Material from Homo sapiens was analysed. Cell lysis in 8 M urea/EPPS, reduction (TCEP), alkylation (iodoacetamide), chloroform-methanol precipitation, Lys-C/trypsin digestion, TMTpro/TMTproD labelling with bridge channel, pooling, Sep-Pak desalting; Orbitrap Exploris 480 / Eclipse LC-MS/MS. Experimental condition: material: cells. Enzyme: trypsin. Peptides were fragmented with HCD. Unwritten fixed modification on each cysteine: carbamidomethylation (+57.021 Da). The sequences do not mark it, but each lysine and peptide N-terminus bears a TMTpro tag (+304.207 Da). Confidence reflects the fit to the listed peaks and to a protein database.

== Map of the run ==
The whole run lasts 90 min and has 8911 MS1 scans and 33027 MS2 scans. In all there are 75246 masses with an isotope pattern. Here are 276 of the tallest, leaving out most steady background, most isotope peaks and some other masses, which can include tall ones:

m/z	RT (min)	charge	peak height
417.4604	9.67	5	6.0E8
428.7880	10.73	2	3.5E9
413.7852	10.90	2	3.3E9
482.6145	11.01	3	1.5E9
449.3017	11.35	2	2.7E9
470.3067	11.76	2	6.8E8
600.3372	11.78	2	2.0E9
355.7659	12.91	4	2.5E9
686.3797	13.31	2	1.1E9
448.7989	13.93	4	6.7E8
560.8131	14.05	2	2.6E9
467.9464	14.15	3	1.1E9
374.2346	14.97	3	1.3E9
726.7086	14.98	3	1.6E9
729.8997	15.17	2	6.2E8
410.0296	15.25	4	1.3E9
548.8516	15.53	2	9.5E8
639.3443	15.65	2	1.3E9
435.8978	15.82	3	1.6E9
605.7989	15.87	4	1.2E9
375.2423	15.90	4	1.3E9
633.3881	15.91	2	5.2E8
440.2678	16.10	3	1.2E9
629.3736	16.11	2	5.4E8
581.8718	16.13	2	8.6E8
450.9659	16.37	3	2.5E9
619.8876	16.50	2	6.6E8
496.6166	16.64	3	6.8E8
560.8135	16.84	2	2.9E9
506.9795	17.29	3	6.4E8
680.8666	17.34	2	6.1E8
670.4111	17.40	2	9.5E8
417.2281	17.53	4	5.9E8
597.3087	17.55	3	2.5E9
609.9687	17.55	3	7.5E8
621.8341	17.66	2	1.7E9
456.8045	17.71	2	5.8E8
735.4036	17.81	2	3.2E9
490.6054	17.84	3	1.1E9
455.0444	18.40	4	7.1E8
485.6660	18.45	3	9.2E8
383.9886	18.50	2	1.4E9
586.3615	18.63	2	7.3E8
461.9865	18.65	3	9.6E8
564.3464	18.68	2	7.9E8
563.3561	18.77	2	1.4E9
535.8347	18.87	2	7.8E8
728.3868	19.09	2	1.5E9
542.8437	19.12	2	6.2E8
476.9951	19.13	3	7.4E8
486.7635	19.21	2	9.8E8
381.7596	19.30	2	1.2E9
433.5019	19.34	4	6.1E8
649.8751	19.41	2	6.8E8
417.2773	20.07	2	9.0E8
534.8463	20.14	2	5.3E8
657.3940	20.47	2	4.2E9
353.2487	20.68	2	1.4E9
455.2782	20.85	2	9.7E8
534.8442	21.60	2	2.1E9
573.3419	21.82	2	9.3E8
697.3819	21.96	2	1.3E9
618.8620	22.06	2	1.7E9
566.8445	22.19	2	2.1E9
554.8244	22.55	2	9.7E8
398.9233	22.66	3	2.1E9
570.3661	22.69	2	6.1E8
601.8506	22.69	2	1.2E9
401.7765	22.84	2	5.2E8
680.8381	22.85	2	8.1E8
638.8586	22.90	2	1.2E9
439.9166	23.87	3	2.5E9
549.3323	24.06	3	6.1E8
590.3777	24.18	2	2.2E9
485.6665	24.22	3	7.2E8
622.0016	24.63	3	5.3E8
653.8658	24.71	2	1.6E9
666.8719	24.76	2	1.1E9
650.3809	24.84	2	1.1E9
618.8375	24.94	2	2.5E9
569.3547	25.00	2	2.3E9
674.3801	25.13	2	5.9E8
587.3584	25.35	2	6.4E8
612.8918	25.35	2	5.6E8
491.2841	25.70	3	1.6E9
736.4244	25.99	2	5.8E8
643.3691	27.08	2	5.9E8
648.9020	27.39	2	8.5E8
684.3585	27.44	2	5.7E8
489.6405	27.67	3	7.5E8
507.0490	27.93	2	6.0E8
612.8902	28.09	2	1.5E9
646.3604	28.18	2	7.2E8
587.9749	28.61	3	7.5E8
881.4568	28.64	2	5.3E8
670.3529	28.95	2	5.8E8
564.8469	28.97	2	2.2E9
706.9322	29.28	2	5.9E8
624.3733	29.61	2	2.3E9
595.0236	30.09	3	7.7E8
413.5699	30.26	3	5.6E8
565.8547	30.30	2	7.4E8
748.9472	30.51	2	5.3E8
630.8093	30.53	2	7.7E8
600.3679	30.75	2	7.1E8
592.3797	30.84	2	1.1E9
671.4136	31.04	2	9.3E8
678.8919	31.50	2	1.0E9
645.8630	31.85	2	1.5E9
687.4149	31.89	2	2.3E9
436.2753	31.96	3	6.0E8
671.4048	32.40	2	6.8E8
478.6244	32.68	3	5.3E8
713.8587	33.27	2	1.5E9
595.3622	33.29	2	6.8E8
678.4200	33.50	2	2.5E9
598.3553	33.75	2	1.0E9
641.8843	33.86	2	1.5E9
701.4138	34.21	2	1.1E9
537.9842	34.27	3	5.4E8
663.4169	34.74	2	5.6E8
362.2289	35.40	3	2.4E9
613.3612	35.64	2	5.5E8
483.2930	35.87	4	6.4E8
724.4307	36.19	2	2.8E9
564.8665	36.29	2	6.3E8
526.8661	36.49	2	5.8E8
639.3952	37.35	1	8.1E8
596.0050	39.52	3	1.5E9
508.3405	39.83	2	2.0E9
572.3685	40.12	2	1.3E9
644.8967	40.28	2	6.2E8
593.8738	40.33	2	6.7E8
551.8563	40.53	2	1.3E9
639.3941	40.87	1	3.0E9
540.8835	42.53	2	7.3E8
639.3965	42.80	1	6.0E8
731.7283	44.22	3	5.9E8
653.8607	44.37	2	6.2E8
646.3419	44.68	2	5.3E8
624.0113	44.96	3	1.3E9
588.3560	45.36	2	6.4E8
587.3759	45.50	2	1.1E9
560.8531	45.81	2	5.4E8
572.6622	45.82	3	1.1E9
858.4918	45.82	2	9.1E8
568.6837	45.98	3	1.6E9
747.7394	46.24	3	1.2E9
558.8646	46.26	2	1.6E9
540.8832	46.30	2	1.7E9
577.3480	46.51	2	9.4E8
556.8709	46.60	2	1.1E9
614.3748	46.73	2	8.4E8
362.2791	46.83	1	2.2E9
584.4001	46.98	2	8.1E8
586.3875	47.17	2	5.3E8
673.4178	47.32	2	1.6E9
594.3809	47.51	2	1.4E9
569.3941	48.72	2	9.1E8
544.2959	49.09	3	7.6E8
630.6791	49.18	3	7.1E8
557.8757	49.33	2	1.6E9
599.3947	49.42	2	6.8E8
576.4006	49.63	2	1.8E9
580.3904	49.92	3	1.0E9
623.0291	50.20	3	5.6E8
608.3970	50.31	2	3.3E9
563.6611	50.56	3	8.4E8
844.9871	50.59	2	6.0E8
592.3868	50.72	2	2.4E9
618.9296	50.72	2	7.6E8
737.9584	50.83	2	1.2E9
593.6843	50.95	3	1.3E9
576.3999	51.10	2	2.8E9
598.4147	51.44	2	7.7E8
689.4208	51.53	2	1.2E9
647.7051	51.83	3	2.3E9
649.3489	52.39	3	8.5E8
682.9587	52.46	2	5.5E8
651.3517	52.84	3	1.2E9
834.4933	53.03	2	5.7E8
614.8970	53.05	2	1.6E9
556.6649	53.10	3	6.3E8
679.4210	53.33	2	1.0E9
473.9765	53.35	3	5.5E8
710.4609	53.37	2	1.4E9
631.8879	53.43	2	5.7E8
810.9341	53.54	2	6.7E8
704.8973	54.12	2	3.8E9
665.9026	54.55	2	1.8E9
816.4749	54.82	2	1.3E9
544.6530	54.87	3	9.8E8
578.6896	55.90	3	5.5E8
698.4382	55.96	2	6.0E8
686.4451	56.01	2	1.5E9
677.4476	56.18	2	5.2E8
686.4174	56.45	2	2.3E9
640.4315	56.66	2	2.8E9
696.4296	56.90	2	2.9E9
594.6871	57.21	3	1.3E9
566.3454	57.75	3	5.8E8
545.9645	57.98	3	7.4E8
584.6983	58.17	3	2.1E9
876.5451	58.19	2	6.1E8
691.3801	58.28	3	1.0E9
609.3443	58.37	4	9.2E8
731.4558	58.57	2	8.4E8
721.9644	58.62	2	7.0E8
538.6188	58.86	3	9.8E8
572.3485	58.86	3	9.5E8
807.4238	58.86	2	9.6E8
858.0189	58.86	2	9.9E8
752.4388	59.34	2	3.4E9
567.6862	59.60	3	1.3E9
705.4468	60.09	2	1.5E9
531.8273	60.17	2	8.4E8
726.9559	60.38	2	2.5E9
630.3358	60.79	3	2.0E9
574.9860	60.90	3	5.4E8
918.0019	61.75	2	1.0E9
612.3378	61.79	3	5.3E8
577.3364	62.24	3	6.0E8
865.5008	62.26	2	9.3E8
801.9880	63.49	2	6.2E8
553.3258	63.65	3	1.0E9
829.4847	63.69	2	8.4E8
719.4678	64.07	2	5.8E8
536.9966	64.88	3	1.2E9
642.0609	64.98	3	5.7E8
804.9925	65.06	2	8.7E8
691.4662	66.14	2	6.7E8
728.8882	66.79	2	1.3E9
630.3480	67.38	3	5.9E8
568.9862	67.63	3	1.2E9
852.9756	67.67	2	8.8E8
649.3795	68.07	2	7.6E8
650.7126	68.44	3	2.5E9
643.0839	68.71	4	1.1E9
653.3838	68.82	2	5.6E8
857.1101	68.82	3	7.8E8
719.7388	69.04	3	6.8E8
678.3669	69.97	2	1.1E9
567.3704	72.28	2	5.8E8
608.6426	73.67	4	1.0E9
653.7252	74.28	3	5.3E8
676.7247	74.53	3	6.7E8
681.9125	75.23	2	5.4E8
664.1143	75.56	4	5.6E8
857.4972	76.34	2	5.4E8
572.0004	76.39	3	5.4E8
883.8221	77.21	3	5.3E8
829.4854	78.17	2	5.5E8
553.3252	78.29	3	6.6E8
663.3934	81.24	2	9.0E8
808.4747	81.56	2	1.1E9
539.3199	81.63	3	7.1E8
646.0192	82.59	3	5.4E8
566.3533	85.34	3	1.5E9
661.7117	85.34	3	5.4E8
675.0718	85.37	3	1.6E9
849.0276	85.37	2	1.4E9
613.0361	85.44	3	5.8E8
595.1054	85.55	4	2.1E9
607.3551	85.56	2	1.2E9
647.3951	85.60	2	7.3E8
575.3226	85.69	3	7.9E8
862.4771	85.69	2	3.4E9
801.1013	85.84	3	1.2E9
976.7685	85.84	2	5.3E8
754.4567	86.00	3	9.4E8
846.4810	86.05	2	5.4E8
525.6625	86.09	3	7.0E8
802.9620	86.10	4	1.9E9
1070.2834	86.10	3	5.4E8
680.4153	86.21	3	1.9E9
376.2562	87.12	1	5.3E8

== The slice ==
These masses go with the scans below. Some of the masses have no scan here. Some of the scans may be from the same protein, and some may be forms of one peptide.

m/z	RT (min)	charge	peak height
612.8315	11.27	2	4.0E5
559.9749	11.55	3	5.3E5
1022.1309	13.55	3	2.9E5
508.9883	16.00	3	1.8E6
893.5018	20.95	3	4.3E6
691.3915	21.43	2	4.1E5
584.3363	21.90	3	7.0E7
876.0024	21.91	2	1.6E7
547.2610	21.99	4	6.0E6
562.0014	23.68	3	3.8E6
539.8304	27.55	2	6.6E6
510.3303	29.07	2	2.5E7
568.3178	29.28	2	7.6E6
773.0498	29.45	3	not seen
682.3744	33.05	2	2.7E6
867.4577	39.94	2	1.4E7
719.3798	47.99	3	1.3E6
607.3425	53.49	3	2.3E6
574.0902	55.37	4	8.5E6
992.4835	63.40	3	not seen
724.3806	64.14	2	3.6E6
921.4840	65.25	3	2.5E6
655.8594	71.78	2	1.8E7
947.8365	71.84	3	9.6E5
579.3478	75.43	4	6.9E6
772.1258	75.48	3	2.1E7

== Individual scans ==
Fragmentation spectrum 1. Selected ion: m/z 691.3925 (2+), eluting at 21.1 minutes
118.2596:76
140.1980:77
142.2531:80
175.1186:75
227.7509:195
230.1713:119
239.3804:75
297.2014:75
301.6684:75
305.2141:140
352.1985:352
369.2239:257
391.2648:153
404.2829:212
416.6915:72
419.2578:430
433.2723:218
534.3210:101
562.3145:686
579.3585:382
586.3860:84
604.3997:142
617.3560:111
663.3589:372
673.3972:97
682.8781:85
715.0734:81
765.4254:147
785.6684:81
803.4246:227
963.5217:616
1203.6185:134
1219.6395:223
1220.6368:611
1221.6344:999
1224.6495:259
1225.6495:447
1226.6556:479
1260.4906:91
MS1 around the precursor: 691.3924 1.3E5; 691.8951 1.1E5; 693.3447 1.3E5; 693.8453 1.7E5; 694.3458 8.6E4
Candidates, best first:
1. NPTGEPIPPR 98%
From: Ribosome quality control complex subunit NEMF (NEMF, O60524)
Ions assigned: 175.1186 is y1, 305.2141 is whole tag, 352.1985 is y3-NH3, 369.2239 is y3, 391.2648 is a1, 419.2578 is b1, 579.3585 is y5, 617.3560 is b3, 682.8781 is prec-NH3^2+, 765.4254 is y7, 803.4246 is b5, 963.5217 is y9

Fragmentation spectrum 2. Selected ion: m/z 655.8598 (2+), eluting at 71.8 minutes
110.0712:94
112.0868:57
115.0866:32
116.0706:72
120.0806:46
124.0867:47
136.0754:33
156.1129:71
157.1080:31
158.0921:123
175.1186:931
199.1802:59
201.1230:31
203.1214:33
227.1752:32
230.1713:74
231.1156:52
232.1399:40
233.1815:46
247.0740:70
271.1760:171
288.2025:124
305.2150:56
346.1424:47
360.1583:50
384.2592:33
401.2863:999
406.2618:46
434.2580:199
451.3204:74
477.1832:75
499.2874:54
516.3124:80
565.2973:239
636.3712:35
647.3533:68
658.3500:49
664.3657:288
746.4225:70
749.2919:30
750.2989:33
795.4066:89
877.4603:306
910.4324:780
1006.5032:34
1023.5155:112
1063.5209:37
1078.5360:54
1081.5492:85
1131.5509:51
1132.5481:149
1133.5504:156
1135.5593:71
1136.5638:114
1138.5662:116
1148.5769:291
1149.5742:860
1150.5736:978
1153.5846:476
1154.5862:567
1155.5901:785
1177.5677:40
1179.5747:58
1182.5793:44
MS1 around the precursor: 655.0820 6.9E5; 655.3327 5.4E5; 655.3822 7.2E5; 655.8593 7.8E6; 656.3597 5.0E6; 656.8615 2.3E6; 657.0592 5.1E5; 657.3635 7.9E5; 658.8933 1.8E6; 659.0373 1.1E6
Candidates, best first:
1. EMVMDILR 99%
From: Far upstream element-binding protein 2 (KHSRP, Q92945)
Ions assigned: 112.0868 is R-NH3 immonium, 157.1080 is y1-H2O, 158.0921 is y1-NH3, 175.1186 is y1, 199.1802 is IL-CO internal, 203.1214 is MV-CO internal, 227.1752 is IL internal, 231.1156 is MV internal, 247.0740 is MD internal, 271.1760 is y2-NH3, 288.2025 is y2, 305.2150 is whole tag, 346.1424 is VMD internal, 360.1583 is MDI internal, 384.2592 is y3-NH3, 401.2863 is y3, 406.2618 is a1, 434.2580 is b1, 477.1832 is MVMD internal, 499.2874 is y4-NH3, 516.3124 is y4, 565.2973 is b2, 636.3712 is a3, 647.3533 is y5, 664.3657 is b3, 746.4225 is y6, 795.4066 is b4, 877.4603 is y7, 910.4324 is b5, 1023.5155 is b6

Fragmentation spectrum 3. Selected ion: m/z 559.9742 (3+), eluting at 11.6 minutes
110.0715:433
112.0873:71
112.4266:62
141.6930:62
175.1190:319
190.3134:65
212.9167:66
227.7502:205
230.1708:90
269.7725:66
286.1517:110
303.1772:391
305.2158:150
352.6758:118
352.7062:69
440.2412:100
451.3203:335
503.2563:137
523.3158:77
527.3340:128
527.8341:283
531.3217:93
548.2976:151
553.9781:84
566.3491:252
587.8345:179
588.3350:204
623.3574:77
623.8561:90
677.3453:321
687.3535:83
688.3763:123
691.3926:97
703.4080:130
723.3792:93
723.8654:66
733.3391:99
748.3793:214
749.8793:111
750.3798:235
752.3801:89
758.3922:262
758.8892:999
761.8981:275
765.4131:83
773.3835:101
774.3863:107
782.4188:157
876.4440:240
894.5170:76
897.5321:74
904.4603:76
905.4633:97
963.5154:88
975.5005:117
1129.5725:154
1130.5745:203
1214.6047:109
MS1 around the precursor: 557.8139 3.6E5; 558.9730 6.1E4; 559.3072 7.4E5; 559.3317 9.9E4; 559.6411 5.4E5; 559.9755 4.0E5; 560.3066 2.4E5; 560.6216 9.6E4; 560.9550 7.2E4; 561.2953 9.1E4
Candidates, best first:
1. NEEAQVHDK 95%
From: tRNA-splicing endonuclease subunit Sen2 (TSEN2, Q8NCE0)
Ions assigned: 110.0715 is H immonium, 305.2158 is whole tag, 451.3203 is y1, 548.2976 is b2, 553.9781 is prec-H2O^3+, 566.3491 is y2, 677.3453 is b3, 703.4080 is y3, 748.3793 is b4, 876.4440 is b5, 975.5005 is b6

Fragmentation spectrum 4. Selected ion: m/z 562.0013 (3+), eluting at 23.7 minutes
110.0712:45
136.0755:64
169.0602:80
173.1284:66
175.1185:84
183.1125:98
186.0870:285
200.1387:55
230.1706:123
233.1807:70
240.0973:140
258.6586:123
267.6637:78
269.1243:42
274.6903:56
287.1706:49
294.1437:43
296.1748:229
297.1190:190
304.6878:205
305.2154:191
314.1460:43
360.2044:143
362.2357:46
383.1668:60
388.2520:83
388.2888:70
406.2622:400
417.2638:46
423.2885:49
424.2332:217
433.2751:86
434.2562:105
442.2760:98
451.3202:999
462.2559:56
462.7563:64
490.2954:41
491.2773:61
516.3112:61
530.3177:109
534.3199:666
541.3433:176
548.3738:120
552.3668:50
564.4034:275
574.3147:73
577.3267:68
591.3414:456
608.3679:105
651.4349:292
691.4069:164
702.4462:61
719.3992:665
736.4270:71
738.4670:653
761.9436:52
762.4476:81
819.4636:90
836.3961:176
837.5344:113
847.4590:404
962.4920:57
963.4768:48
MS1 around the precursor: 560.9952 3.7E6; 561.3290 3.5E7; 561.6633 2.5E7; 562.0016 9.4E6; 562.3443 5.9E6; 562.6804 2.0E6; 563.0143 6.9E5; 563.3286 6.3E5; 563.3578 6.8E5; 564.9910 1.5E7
Candidates, best first:
1. TQGQQVSSLK 99%
From: Enhancer of mRNA-decapping protein 3 (EDC3, Q96F86)
Ions assigned: 186.0870 is QG internal, 305.2154 is whole tag, 314.1460 is QGQ internal, 406.2622 is b1, 451.3202 is y1, 516.3112 is b2-H2O, 534.3199 is b2, 564.4034 is y2, 574.3147 is b3-NH3, 591.3414 is b3, 651.4349 is y3, 691.4069 is a4, 719.3992 is b4, 738.4670 is y4, 819.4636 is a5, 837.5344 is y5, 847.4590 is b5

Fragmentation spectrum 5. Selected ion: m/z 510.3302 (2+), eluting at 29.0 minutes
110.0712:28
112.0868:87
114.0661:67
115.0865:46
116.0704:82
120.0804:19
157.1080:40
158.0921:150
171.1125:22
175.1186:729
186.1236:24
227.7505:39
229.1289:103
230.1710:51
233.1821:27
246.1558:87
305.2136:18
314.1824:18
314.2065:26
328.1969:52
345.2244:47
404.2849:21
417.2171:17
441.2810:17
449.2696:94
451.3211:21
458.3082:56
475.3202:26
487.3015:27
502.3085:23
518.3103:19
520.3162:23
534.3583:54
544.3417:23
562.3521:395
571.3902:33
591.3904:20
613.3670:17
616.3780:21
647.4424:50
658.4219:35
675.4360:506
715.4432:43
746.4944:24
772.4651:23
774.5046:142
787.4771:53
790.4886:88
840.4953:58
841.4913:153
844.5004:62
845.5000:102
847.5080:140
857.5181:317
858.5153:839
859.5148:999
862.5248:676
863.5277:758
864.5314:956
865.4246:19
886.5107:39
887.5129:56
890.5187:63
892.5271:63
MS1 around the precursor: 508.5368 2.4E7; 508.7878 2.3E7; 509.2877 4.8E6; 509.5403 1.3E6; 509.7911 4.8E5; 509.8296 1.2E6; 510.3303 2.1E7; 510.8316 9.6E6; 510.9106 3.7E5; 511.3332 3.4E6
Candidates, best first:
1. GSLLVAR 90%
From: V-type proton ATPase subunit S1 (ATP6AP1, Q15904)
Ions assigned: 112.0868 is R-NH3 immonium, 157.1080 is y1-H2O, 158.0921 is y1-NH3, 175.1186 is y1, 229.1289 is y2-NH3, 246.1558 is y2, 305.2136 is whole tag, 314.2065 is SLL internal, 328.1969 is y3-NH3, 345.2244 is y3, 441.2810 is y4-NH3, 449.2696 is b2, 458.3082 is y4, 534.3583 is a3, 544.3417 is b3-H2O, 562.3521 is b3, 571.3902 is y5, 647.4424 is a4, 658.4219 is y6, 675.4360 is b4, 774.5046 is b5

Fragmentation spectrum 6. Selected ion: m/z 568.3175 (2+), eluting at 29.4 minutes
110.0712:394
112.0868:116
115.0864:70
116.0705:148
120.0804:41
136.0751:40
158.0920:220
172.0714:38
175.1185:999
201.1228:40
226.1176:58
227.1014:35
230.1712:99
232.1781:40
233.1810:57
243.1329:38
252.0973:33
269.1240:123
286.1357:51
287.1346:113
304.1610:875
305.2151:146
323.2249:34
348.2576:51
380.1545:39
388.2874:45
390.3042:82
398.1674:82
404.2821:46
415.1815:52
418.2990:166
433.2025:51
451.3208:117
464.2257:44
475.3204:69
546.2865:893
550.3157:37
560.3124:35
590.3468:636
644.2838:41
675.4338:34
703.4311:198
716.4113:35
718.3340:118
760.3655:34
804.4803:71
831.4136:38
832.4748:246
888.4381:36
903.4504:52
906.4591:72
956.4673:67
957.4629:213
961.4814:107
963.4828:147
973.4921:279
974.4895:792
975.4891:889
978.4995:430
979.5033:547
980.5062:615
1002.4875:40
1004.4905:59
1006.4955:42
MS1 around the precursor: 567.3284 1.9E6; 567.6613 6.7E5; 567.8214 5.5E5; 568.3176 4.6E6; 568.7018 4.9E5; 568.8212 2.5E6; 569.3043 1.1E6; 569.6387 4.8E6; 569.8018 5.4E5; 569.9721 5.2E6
Candidates, best first:
1. LGDLEER 99%
From: Syntaxin-binding protein 5 (STXBP5, Q5T5C0)
Ions assigned: 112.0868 is R-NH3 immonium, 158.0920 is y1-NH3, 175.1185 is y1, 243.1329 is LE internal, 287.1346 is y2-NH3, 304.1610 is y2, 305.2151 is whole tag, 390.3042 is a1, 415.1815 is GDLE internal, 418.2990 is b1, 433.2025 is y3, 475.3204 is b2, 546.2865 is y4, 590.3468 is b3, 644.2838 is y5-NH3, 675.4338 is a4, 703.4311 is b4, 718.3340 is y6, 804.4803 is a5, 832.4748 is b5

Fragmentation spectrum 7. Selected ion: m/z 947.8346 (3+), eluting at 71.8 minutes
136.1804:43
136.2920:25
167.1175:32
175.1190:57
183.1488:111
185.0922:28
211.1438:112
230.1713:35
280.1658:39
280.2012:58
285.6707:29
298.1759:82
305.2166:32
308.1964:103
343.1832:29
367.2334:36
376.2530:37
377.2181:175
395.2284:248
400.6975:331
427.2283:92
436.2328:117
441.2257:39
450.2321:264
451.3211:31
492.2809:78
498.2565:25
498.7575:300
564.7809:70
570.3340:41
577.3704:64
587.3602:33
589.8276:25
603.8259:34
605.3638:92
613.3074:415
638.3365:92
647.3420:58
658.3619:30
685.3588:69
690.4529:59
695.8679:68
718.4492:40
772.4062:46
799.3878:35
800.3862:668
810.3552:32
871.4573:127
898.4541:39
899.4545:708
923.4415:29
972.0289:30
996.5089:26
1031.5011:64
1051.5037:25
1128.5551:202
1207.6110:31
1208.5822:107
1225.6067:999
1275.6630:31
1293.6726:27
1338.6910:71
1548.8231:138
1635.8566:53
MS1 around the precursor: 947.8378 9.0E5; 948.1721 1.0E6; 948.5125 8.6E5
Candidates, best first:
1. AGHDDVPPLSPLLPPMQNNQIQR 99%
From: Suppressor of cytokine signaling 6 (SOCS6, O14544)
Ions assigned: 175.1190 is y1, 183.1488 is PL-CO internal, 185.0922 is SP internal, 211.1438 is PL internal, 280.1658 is PLS-H2O internal, 285.6707 is b3^2+, 298.1759 is PLS internal, 305.2166 is whole tag, 308.1964 is PPL internal, 343.1832 is b4^2+, 376.2530 is b1, 395.2284 is PPLS internal, 400.6975 is b5^2+, 441.2257 is b6-H2O^2+, 450.2321 is b6^2+, 492.2809 is PPLSP internal, 498.7575 is b7^2+, 564.7809 is y9^2+, 570.3340 is b3, 603.8259 is b9^2+, 605.3638 is PPLSPL internal, 613.3074 is y10^2+, 638.3365 is b10-H2O^2+, 647.3420 is b10^2+, 658.3619 is y5, 685.3588 is b4, 695.8679 is b11^2+, 772.4062 is y6, 800.3862 is b5, 871.4573 is a6, 899.4545 is b6, 972.0289 is y17^2+, 996.5089 is b7, 1031.5011 is y8, 1128.5551 is y9, 1208.5822 is y10-NH3, 1225.6067 is y10, 1275.6630 is b10-H2O, 1293.6726 is b10, 1338.6910 is y11, 1548.8231 is y13, 1635.8566 is y14

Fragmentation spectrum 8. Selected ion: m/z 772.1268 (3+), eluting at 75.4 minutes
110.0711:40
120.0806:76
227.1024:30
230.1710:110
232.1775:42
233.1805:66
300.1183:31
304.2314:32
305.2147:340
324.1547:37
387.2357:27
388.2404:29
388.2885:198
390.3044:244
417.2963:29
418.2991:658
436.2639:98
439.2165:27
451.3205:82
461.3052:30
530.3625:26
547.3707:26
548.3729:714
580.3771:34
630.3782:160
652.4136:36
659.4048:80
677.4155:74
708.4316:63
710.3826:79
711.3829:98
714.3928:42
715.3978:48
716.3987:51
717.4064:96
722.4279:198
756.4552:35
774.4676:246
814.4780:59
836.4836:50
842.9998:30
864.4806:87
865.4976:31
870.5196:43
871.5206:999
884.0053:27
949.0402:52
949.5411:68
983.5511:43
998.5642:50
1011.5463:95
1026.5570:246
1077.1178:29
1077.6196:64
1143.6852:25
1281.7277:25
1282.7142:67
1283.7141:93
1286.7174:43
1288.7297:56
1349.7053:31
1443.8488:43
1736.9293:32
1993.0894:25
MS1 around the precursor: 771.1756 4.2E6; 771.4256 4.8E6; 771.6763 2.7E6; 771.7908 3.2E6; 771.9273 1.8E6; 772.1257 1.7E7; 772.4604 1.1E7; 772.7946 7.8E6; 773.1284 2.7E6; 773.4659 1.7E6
Candidates, best first:
1. LPDSFFKPPEPK 99%
From: Transcriptional coactivator YAP1 (YAP1, P46937)
Ions assigned: 120.0806 is F immonium, 227.1024 is PE internal, 300.1183 is PDS internal, 305.2147 is whole tag, 324.1547 is PPE internal, 390.3044 is a1, 418.2991 is b1, 436.2639 is y5^2+, 451.3205 is y1, 530.3625 is y2-H2O, 548.3729 is y2, 580.3771 is FK internal, 630.3782 is b3, 652.4136 is y6^2+, 659.4048 is y3-H2O, 677.4155 is y3, 717.4064 is b4, 722.4279 is b7^2+, 756.4552 is y4-H2O, 774.4676 is y4, 814.4780 is SFFK internal, 836.4836 is a5, 842.9998 is y9^2+, 864.4806 is b5, 871.5206 is y5, 884.0053 is b10^2+, 949.0402 is y11^2+, 949.5411 is y11^2+ M+1, 983.5511 is a6, 1011.5463 is b6, 1026.5570 is PDSFFK internal, 1443.8488 is b7

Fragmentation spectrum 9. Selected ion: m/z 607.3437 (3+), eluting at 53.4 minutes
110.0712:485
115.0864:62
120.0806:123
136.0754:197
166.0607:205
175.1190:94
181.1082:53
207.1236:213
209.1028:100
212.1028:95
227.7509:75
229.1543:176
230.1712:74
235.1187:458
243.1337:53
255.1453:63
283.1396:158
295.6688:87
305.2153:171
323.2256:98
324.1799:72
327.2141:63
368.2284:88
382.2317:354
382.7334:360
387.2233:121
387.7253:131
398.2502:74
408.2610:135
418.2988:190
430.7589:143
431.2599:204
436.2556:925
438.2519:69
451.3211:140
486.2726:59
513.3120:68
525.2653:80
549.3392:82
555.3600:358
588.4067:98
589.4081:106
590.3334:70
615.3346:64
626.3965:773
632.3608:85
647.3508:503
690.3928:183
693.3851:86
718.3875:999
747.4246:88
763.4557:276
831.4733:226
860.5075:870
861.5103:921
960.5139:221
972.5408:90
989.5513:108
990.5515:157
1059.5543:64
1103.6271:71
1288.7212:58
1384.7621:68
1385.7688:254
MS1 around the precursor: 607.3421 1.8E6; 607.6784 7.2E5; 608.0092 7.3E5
Candidates, best first:
1. MPGGALEPHAGLRPL 99%
From: Protein FAM83H (FAM83H, Q6ZRV2)
Ions assigned: 110.0712 is H immonium, 181.1082 is HA-CO internal, 207.1236 is PH-CO internal, 209.1028 is HA internal, 212.1028 is PGG internal, 229.1543 is y2, 235.1187 is PH internal, 243.1337 is LE internal, 283.1396 is PGGA internal, 305.2153 is whole tag, 327.2141 is GLR internal, 368.2284 is y3-NH3, 382.2317 is y7^2+, 398.2502 is AGLR internal, 408.2610 is a1, 430.7589 is y8^2+, 436.2556 is b1, 486.2726 is y9-H2O^2+, 525.2653 is PGGALE internal, 555.3600 is y5, 590.3334 is b3, 626.3965 is y6, 632.3608 is PHAGLR internal, 647.3508 is b4, 690.3928 is a5, 718.3875 is b5, 763.4557 is y7, 831.4733 is b6, 860.5075 is y8, 861.5103 is y8 M+1, 960.5139 is b7, 989.5513 is y9, 1384.7621 is y14

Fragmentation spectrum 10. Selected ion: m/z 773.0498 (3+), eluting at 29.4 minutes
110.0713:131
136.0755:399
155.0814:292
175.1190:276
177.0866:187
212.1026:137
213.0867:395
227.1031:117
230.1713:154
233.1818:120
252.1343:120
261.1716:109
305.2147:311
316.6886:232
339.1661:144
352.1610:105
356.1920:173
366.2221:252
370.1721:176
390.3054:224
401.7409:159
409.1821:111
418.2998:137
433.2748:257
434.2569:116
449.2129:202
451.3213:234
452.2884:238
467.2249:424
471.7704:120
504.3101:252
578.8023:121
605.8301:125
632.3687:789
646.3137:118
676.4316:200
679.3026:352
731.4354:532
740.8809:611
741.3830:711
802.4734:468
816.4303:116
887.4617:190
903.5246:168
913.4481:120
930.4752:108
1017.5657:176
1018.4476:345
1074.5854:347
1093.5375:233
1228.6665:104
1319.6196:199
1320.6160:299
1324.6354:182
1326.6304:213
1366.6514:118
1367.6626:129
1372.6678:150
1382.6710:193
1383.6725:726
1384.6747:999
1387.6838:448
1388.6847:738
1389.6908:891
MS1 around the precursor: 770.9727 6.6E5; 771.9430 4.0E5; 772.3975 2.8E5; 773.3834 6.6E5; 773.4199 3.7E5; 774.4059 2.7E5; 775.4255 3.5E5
Candidates, best first:
1. QAQVATGGGPGAPPGSQPDYSA 99%
From: Far upstream element-binding protein 2 (KHSRP, Q92945)
Ions assigned: 136.0755 is Y immonium, 177.0866 is y2, 212.1026 is GGP internal, 252.1343 is PPG internal, 305.2147 is whole tag, 339.1661 is PPGS internal, 370.1721 is PGSQ internal, 433.2748 is b1, 467.2249 is PPGSQ internal, 504.3101 is b2, 632.3687 is b3, 731.4354 is b4, 802.4734 is b5, 903.5246 is b6, 1017.5657 is b8, 1018.4476 is y10, 1074.5854 is b9, 1228.6665 is b11

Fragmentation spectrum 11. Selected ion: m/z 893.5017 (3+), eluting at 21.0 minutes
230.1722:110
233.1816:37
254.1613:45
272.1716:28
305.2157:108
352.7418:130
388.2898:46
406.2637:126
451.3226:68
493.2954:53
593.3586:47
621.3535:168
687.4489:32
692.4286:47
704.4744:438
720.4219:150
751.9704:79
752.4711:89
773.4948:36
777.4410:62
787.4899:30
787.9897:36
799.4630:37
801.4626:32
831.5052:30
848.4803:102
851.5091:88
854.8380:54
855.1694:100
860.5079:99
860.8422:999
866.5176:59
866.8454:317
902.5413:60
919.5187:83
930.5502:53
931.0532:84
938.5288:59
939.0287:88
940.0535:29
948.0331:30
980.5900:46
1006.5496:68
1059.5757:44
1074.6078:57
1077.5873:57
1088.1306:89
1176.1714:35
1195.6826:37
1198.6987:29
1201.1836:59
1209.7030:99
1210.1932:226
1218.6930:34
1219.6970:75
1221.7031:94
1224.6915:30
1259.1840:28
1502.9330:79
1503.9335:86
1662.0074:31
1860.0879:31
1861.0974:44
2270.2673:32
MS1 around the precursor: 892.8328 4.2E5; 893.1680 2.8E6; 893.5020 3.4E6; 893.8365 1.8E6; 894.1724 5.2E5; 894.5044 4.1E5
Candidates, best first: no confident match

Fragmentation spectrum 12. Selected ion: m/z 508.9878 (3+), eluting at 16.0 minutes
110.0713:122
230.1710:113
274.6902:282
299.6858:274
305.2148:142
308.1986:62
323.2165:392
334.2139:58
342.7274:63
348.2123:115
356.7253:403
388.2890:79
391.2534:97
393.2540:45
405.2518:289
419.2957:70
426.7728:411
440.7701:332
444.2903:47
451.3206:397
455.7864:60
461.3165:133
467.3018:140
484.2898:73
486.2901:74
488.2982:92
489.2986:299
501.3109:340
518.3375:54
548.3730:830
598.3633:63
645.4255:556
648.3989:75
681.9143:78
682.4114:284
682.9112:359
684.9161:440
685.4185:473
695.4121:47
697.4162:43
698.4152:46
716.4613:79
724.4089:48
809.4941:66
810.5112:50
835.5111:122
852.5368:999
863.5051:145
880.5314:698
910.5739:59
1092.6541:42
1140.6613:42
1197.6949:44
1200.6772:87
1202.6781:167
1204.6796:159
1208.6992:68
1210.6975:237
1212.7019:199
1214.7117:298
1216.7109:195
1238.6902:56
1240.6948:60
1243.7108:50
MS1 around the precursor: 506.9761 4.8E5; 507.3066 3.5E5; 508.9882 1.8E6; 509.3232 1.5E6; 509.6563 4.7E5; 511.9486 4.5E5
Candidates, best first:
1. RGPPPAPPK 99%
From: Ras-associated and pleckstrin homology domains-containing protein 1 (RAPH1, Q70E73)
Ions assigned: 274.6902 is y2^2+, 299.6858 is b3-NH3^2+, 305.2148 is whole tag, 308.1986 is b3^2+, 323.2165 is y3^2+, 348.2123 is b4-NH3^2+, 356.7253 is b4^2+, 405.2518 is b5^2+, 440.7701 is b6^2+, 451.3206 is y1, 455.7864 is y6^2+, 461.3165 is b1, 489.2986 is b7^2+, 501.3109 is b2-NH3, 518.3375 is b2, 548.3730 is y2, 598.3633 is b3-NH3, 645.4255 is y3, 695.4121 is b4-NH3, 716.4613 is y4, 809.4941 is b5, 852.5368 is a6, 863.5051 is b6-NH3, 880.5314 is b6, 910.5739 is y6

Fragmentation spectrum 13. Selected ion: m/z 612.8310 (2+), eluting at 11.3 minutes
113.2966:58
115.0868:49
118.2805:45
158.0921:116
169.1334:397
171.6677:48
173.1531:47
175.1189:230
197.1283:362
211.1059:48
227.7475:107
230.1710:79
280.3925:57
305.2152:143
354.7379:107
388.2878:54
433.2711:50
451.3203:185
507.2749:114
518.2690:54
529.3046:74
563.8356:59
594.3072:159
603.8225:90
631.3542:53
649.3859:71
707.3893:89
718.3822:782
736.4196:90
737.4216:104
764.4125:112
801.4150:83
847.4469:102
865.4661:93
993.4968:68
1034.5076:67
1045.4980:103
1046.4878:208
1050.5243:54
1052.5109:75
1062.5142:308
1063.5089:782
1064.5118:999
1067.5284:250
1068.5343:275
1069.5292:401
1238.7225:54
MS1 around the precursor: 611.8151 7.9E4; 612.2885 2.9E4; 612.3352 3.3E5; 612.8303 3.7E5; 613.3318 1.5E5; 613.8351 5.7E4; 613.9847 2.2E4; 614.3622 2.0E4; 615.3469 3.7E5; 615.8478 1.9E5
Candidates, best first:
1. SDSLGTQGR 99%
From: Protein FAM83H (FAM83H, Q6ZRV2)
Ions assigned: 158.0921 is y1-NH3, 175.1189 is y1, 305.2152 is whole tag, 507.2749 is b2, 518.2690 is y5, 594.3072 is b3, 603.8225 is prec-H2O^2+, 631.3542 is y6, 707.3893 is b4, 718.3822 is y7, 736.4196 is a5, 764.4125 is b5, 847.4469 is b6-H2O, 865.4661 is b6

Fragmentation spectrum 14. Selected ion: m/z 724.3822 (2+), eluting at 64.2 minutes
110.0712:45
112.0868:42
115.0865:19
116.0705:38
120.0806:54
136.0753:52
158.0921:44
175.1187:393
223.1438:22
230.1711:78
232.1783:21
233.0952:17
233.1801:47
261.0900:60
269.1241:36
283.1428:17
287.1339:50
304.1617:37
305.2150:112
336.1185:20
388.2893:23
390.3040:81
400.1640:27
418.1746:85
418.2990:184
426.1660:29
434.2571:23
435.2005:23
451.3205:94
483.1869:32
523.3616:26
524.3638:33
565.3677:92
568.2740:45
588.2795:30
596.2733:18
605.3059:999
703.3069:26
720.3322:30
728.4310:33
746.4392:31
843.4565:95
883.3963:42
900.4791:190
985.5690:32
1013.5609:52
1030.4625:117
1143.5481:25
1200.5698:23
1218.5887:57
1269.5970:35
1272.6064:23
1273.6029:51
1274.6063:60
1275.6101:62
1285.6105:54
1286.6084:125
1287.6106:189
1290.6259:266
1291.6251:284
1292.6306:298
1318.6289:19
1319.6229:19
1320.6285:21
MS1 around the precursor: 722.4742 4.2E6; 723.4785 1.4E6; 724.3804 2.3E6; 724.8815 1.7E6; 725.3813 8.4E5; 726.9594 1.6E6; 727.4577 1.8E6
Candidates, best first:
1. IFYDGIMER 99%
From: N-acetylaspartate synthetase (NAT8L, Q8N9F0)
Ions assigned: 112.0868 is R-NH3 immonium, 120.0806 is F immonium, 136.0753 is Y immonium, 158.0921 is y1-NH3, 175.1187 is y1, 233.0952 is ME-CO internal, 261.0900 is ME internal, 287.1339 is y2-NH3, 304.1617 is y2, 305.2150 is whole tag, 336.1185 is YDG internal, 390.3040 is a1, 418.1746 is y3-NH3, 418.2990 is b1, 426.1660 is FYD internal, 435.2005 is y3, 483.1869 is FYDG internal, 565.3677 is b2, 588.2795 is y5-NH3, 605.3059 is y5, 703.3069 is y6-NH3, 720.3322 is y6, 728.4310 is b3, 843.4565 is b4, 883.3963 is y7, 900.4791 is b5, 985.5690 is a6, 1013.5609 is b6, 1030.4625 is y8

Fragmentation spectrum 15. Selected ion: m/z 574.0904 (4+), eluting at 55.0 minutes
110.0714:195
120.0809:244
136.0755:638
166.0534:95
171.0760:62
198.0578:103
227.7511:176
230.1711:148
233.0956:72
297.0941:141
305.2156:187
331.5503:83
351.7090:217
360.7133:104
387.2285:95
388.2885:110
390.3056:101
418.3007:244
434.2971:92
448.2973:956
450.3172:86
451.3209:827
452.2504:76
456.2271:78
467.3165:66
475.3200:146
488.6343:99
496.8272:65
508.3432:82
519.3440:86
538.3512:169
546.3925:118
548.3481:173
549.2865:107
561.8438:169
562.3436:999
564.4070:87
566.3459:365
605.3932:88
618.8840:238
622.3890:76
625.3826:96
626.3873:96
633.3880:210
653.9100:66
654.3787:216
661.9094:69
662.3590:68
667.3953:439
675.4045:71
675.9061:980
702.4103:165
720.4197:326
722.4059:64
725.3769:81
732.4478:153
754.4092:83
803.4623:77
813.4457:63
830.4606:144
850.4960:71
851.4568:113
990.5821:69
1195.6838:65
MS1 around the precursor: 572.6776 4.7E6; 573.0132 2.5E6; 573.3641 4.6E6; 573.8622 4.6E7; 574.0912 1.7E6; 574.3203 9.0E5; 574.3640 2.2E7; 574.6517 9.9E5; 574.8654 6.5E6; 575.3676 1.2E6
Candidates, best first:
1. TGKPMINLYTDK 99%
From: TATA-binding protein-associated factor 2N (TAF15, Q92804)
Ions assigned: 136.0755 is Y immonium, 305.2156 is whole tag, 434.2971 is y1-NH3, 448.2973 is b3^2+, 451.3209 is y1, 456.2271 is PMIN internal, 496.8272 is b4^2+, 562.3436 is b5^2+, 566.3459 is y2, 618.8840 is b6^2+, 667.3953 is y3, 675.9061 is b7^2+, 732.4478 is b8^2+, 830.4606 is y4

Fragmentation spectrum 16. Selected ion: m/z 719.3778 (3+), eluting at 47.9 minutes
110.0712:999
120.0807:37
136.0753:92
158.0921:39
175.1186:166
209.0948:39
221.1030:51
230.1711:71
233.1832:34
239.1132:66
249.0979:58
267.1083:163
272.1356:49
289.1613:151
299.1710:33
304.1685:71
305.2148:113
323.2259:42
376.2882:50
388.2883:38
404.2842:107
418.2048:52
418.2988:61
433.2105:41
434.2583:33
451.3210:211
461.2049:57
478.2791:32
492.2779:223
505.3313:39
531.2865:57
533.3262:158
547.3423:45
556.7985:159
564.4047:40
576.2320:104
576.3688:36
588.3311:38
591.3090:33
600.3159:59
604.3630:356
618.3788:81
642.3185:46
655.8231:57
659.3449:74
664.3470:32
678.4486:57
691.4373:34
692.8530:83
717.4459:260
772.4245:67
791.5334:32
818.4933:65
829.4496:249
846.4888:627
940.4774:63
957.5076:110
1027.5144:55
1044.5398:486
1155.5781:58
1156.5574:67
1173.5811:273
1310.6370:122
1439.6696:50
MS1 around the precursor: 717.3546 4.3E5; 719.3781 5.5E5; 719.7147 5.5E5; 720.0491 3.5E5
Candidates, best first:
1. VEALEHESQGLQLENR 99%
From: Protein Daple (CCDC88C, Q9P219)
Ions assigned: 110.0712 is H immonium, 158.0921 is y1-NH3, 175.1186 is y1, 239.1132 is EH-CO internal, 249.0979 is EH-H2O internal, 267.1083 is EH internal, 272.1356 is y2-NH3, 289.1613 is y2, 299.1710 is QGL internal, 305.2148 is whole tag, 376.2882 is a1, 404.2842 is b1, 418.2048 is y3, 492.2779 is b6^2+, 505.3313 is a2, 531.2865 is y4, 533.3262 is b2, 556.7985 is b7^2+, 576.3688 is a3, 591.3090 is b8-H2O^2+, 600.3159 is b8^2+, 604.3630 is b3, 642.3185 is y5-NH3, 655.8231 is y11^2+, 659.3449 is y5, 664.3470 is b9^2+, 692.8530 is b10^2+, 717.4459 is b4, 772.4245 is y6, 818.4933 is a5, 829.4496 is y7, 846.4888 is b5, 940.4774 is y8-NH3, 957.5076 is y8, 1027.5144 is y9-NH3, 1044.5398 is y9, 1155.5781 is y10-H2O, 1156.5574 is y10-NH3, 1173.5811 is y10, 1310.6370 is y11, 1439.6696 is y12

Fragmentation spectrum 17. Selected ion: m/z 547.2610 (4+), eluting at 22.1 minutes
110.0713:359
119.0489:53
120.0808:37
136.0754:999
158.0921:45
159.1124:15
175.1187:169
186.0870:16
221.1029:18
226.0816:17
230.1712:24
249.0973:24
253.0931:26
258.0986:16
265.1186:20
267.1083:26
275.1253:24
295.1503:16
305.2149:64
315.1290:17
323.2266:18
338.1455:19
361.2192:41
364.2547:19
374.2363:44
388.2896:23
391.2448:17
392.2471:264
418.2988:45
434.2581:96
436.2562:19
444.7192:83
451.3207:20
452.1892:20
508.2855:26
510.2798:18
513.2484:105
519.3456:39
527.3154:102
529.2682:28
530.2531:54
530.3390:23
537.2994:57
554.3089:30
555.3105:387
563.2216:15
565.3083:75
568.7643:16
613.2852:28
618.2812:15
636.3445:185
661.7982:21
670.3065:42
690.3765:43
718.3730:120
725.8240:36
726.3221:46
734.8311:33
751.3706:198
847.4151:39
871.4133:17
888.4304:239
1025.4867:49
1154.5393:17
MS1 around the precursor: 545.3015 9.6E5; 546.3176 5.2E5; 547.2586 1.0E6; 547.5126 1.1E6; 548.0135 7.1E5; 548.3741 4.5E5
Candidates, best first:
1. SYYENAEHHDAGFSVR 99%
From: Pleckstrin homology domain-containing family G member 3 (PLEKHG3, A1L390)
Ions assigned: 110.0713 is H immonium, 120.0808 is F immonium, 136.0754 is Y immonium, 158.0921 is y1-NH3, 175.1187 is y1, 186.0870 is NA internal, 249.0973 is EH-H2O internal, 253.0931 is HD internal, 267.1083 is EH internal, 275.1253 is HH internal, 305.2149 is whole tag, 315.1290 is ENA internal, 338.1455 is AEH internal, 361.2192 is y3, 364.2547 is a1, 392.2471 is b1, 444.7192 is y8^2+, 452.1892 is NAEH internal, 508.2855 is y4, 513.2484 is y9^2+, 527.3154 is a2, 537.2994 is b2-H2O, 555.3105 is b2, 565.3083 is y5, 568.7643 is y10-H2O^2+, 613.2852 is y11^2+, 636.3445 is y6, 661.7982 is y12-NH3^2+, 670.3065 is y12^2+, 690.3765 is a3, 718.3730 is b3, 725.8240 is y13-H2O^2+, 726.3221 is y13-NH3^2+, 734.8311 is y13^2+, 751.3706 is y7, 847.4151 is b4, 871.4133 is y8-NH3, 888.4304 is y8, 1025.4867 is y9, 1154.5393 is y10

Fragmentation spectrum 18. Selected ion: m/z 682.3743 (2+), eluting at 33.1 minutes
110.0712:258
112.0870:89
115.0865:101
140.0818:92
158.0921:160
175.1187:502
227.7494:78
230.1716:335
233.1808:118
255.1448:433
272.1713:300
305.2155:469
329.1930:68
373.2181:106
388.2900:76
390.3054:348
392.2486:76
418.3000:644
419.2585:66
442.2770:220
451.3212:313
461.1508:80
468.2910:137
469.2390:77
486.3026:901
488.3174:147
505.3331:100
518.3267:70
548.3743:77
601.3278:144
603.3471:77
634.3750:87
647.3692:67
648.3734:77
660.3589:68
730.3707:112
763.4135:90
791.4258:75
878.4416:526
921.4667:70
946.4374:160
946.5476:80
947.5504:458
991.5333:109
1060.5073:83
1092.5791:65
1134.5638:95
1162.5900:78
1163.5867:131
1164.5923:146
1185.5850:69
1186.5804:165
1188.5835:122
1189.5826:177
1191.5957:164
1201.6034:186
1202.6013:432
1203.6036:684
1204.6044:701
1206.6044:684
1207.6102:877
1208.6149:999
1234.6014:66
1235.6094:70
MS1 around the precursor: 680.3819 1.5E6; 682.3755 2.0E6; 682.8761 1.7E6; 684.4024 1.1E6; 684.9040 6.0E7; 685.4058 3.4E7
Candidates, best first:
1. ISEEDLTPR 99%
From: Protein FAM13A (FAM13A, O94988)
Ions assigned: 112.0870 is R-NH3 immonium, 158.0921 is y1-NH3, 175.1187 is y1, 255.1448 is y2-NH3, 272.1713 is y2, 305.2155 is whole tag, 373.2181 is y3, 390.3054 is a1, 418.3000 is b1, 461.1508 is SEED internal, 468.2910 is y4-H2O, 486.3026 is y4, 505.3331 is b2, 601.3278 is y5, 634.3750 is b3, 730.3707 is y6, 763.4135 is b4, 878.4416 is b5, 946.4374 is y8, 991.5333 is b6, 1092.5791 is b7

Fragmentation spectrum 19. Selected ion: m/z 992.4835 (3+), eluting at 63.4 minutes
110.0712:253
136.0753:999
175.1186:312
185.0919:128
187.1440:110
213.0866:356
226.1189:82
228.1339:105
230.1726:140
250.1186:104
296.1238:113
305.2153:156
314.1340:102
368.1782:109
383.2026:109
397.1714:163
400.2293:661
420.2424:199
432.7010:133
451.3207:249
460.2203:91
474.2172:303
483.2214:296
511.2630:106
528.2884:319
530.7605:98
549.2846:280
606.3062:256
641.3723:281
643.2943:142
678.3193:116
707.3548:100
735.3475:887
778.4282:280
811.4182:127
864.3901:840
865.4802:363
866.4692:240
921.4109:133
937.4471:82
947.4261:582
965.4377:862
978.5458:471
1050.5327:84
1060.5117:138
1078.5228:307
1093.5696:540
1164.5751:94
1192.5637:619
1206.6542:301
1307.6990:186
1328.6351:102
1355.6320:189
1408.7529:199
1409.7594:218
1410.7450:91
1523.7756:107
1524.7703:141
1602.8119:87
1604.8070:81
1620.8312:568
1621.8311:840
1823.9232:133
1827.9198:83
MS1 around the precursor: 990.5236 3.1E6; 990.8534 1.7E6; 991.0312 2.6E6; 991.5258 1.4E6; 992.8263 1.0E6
Candidates, best first:
1. DEGEETLNYPDTTIDLSHLQPQR 90%
From: Ribosome quality control complex subunit NEMF (NEMF, O60524)
Ions assigned: 110.0712 is H immonium, 136.0753 is Y immonium, 175.1186 is y1, 185.0919 is PD-CO internal, 213.0866 is PD internal, 226.1189 is QP internal, 228.1339 is LN internal, 296.1238 is PDT-H2O internal, 305.2153 is whole tag, 314.1340 is PDT internal, 383.2026 is y3-NH3, 400.2293 is y3, 420.2424 is b1, 511.2630 is y4-NH3, 528.2884 is y4, 549.2846 is b2, 606.3062 is b3, 641.3723 is y5, 643.2943 is PDTTID internal, 707.3548 is a4, 735.3475 is b4, 778.4282 is y6, 864.3901 is b5, 937.4471 is a6, 947.4261 is b6-H2O, 965.4377 is b6, 978.5458 is y8, 1050.5327 is a7, 1060.5117 is b7-H2O, 1078.5228 is b7, 1093.5696 is y9, 1164.5751 is a8, 1192.5637 is b8, 1206.6542 is y10, 1307.6990 is y11, 1328.6351 is b21-NH3^2+, 1355.6320 is b9, 1408.7529 is y12, 1409.7594 is y12 M+1, 1523.7756 is y13, 1524.7703 is y13 M+1, 1602.8119 is y14-H2O, 1620.8312 is y14, 1621.8311 is y14 M+1

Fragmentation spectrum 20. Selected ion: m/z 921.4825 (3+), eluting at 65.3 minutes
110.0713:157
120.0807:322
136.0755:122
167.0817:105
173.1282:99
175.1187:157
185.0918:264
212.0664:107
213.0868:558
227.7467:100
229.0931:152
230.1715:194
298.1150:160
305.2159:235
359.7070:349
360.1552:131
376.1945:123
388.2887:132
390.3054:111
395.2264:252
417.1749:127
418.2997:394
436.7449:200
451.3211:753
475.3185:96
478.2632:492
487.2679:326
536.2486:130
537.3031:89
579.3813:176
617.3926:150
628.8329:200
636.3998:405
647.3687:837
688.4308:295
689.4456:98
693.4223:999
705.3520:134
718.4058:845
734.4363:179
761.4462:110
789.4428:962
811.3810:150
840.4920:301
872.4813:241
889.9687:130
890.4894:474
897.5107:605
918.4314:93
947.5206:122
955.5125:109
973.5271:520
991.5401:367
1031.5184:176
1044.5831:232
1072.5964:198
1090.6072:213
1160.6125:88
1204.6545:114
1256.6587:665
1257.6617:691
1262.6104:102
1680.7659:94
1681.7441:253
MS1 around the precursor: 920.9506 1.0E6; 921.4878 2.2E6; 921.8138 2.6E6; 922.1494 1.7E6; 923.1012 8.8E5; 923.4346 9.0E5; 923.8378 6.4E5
Candidates, best first:
1. IGGDAATTVNNSTPDFGFGGQK 99%
From: Far upstream element-binding protein 2 (KHSRP, Q92945)
Ions assigned: 120.0807 is F immonium, 185.0918 is PD-CO internal, 213.0868 is PD internal, 229.0931 is NN internal, 305.2159 is whole tag, 360.1552 is PDF internal, 390.3054 is a1, 417.1749 is NNST internal, 418.2997 is b1, 451.3211 is y1, 475.3185 is b2, 579.3813 is y2, 628.8329 is y9^2+, 636.3998 is y3, 647.3687 is b4, 693.4223 is y4, 718.4058 is b5, 761.4462 is a6, 789.4428 is b6, 840.4920 is y5, 872.4813 is b7-H2O, 890.4894 is b7, 897.5107 is y6, 973.5271 is b8-H2O, 991.5401 is b8, 1044.5831 is y7, 1072.5964 is b9-H2O, 1090.6072 is b9, 1204.6545 is b10, 1256.6587 is y9, 1257.6617 is y9 M+1

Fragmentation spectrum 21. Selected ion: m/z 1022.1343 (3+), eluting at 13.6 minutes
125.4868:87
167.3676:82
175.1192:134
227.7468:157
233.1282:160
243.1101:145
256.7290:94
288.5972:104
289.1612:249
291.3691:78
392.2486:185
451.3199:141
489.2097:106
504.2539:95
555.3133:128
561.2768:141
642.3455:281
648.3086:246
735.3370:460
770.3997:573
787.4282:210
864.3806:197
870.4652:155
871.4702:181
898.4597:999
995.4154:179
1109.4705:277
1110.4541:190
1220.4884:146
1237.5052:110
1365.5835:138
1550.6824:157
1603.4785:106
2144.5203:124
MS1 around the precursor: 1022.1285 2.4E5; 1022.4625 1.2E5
Candidates, best first:
1. SYSQQPYNNQGQQQNMESSGSQGGR 99%
From: TATA-binding protein-associated factor 2N (TAF15, Q92804)
Ions assigned: 175.1192 is y1, 243.1101 is NQ internal, 289.1612 is y3, 392.2486 is b1, 489.2097 is y10-H2O^2+, 504.2539 is y5, 555.3133 is b2, 561.2768 is y6, 642.3455 is b3, 648.3086 is y7, 735.3370 is y8, 770.3997 is b4, 864.3806 is y9, 870.4652 is a5, 898.4597 is b5, 995.4154 is y10, 1109.4705 is y11, 1220.4884 is y12-NH3, 1237.5052 is y12, 1365.5835 is y13, 1550.6824 is y15

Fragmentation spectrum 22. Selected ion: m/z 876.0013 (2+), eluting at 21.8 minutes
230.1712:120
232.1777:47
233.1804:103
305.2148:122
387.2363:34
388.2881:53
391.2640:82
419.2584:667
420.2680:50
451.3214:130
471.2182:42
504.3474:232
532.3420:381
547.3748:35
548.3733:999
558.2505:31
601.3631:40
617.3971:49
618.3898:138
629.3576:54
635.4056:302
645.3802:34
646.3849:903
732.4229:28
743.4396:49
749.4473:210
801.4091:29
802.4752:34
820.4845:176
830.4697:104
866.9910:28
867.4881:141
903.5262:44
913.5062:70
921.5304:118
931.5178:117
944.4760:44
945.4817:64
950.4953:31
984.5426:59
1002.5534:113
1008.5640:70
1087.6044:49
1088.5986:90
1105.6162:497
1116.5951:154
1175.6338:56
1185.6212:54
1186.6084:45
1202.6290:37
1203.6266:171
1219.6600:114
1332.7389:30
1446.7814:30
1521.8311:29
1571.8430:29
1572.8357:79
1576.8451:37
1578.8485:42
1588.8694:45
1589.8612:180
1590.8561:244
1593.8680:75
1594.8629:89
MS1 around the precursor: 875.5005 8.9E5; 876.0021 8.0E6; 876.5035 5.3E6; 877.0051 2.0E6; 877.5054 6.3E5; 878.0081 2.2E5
Candidates, best first:
1. NINPSTANSPK 99%
From: Transcriptional coactivator YAP1 (YAP1, P46937)
Ions assigned: 305.2148 is whole tag, 391.2640 is a1, 419.2584 is b1, 451.3214 is y1, 471.2182 is PSTAN internal, 504.3474 is a2, 532.3420 is b2, 548.3733 is y2, 558.2505 is PSTANS internal, 617.3971 is y3-H2O, 618.3898 is a3, 629.3576 is b3-NH3, 635.4056 is y3, 646.3849 is b3, 732.4229 is y4-NH3, 743.4396 is b4, 749.4473 is y4, 802.4752 is y5-H2O, 820.4845 is y5, 830.4697 is b5, 866.9910 is prec-H2O^2+, 867.4881 is prec-NH3^2+, 903.5262 is y6-H2O, 913.5062 is b6-H2O, 921.5304 is y6, 931.5178 is b6, 984.5426 is b7-H2O, 1002.5534 is b7, 1008.5640 is y7, 1087.6044 is y8-H2O, 1088.5986 is y8-NH3, 1105.6162 is y8, 1116.5951 is b8, 1175.6338 is a9, 1185.6212 is b9-H2O, 1186.6084 is b9-NH3, 1202.6290 is y9-NH3, 1203.6266 is b9, 1219.6600 is y9, 1332.7389 is y10

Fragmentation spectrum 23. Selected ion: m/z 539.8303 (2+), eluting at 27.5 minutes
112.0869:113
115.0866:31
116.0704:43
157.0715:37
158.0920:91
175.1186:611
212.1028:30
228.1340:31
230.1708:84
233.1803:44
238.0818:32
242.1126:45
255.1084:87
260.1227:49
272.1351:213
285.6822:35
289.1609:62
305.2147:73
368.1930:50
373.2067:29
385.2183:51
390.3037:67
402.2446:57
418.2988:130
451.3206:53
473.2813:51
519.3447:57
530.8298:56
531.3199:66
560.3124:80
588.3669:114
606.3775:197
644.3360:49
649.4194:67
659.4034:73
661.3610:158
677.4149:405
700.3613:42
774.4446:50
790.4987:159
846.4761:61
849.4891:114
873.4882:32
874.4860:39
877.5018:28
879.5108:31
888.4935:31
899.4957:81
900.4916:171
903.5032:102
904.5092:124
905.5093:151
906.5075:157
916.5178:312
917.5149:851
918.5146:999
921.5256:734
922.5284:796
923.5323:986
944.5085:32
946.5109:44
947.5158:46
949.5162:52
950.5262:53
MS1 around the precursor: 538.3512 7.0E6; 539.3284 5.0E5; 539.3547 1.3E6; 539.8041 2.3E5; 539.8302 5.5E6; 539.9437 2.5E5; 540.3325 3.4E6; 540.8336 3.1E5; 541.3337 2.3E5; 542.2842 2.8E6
Candidates, best first:
1. LTSALNR 50%
2. ITSALNR 50%
Mass alone cannot separate the I and L versions.
From: Ras-specific guanine nucleotide-releasing factor 2 (RASGRF2, O14827) (or a close relative)
Ions assigned (best match): 112.0869 is R-NH3 immonium, 158.0920 is y1-NH3, 175.1186 is y1, 242.1126 is TSA-H2O internal, 260.1227 is TSA internal, 272.1351 is y2-NH3, 289.1609 is y2, 305.2147 is whole tag, 373.2067 is TSAL internal, 385.2183 is y3-NH3, 390.3037 is a1, 402.2446 is y3, 418.2988 is b1, 473.2813 is y4, 519.3447 is b2, 531.3199 is prec-NH3^2+, 560.3124 is y5, 588.3669 is b3-H2O, 606.3775 is b3, 644.3360 is y6-NH3, 649.4194 is a4, 659.4034 is b4-H2O, 661.3610 is y6, 677.4149 is b4, 790.4987 is b5

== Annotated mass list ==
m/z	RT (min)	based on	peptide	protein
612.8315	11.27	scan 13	SDSLGTQGR	FAM83H
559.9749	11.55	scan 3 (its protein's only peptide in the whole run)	NEEAQVHDK	TSEN2 (rests on one peptide)
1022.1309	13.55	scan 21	SYSQQPYNNQGQQQNMESSGSQGGR	TAF15
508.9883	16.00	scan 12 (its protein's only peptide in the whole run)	RGPPPAPPK	RAPH1 (rests on one peptide)
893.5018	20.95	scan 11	unlabelled	-
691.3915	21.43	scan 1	NPTGEPIPPR	NEMF
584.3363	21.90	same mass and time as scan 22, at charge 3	NINPSTANSPK	YAP1
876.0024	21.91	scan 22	NINPSTANSPK	YAP1
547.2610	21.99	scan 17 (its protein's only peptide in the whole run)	SYYENAEHHDAGFSVR	PLEKHG3 (rests on one peptide)
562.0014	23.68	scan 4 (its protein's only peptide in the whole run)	TQGQQVSSLK	EDC3 (rests on one peptide)
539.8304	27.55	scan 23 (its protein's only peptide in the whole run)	LTSALNR (I or L uncertain)	RASGRF2 (or a close relative) (rests on one peptide)
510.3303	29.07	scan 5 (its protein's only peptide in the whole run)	GSLLVAR	ATP6AP1 (rests on one peptide)
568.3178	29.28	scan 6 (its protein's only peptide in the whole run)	LGDLEER	STXBP5 (rests on one peptide)
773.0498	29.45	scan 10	QAQVATGGGPGAPPGSQPDYSA	KHSRP
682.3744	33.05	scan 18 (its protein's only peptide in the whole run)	ISEEDLTPR	FAM13A (rests on one peptide)
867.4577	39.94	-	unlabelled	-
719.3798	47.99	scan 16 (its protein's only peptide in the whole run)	VEALEHESQGLQLENR	CCDC88C (rests on one peptide)
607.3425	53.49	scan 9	MPGGALEPHAGLRPL	FAM83H
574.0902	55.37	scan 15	TGKPMINLYTDK	TAF15
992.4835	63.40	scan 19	DEGEETLNYPDTTIDLSHLQPQR	NEMF
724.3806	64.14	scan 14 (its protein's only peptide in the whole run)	IFYDGIMER	NAT8L (rests on one peptide)
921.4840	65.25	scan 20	IGGDAATTVNNSTPDFGFGGQK	KHSRP
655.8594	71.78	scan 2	EMVMDILR	KHSRP
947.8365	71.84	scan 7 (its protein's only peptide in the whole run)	AGHDDVPPLSPLLPPMQNNQIQR	SOCS6 (rests on one peptide)
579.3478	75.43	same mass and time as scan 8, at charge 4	LPDSFFKPPEPK	YAP1
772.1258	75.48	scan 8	LPDSFFKPPEPK	YAP1

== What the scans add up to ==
- Scans 1 and 19: 2 peptides of Ribosome quality control complex subunit NEMF (NEMF, O60524). These scans cover residues 579-588 and 769-791 of its 1076 residues.
- Scans 2, 10 and 20: 3 peptides of Far upstream element-binding protein 2 (KHSRP, Q92945). These scans cover residues 88-109, 297-304 and 655-676 of its 711 residues.
- Scans 8 and 22: 2 peptides of Transcriptional coactivator YAP1 (YAP1, P46937). These scans cover residues 91-102 and 332-342 of its 504 residues.
- Scans 9 and 13: 2 peptides of Protein FAM83H (FAM83H, Q6ZRV2). These scans cover residues 362-376 and 1096-1104 of its 1179 residues.
- Scans 15 and 21: 2 peptides of TATA-binding protein-associated factor 2N (TAF15, Q92804). These scans cover residues 77-101 and 266-277 of its 592 residues.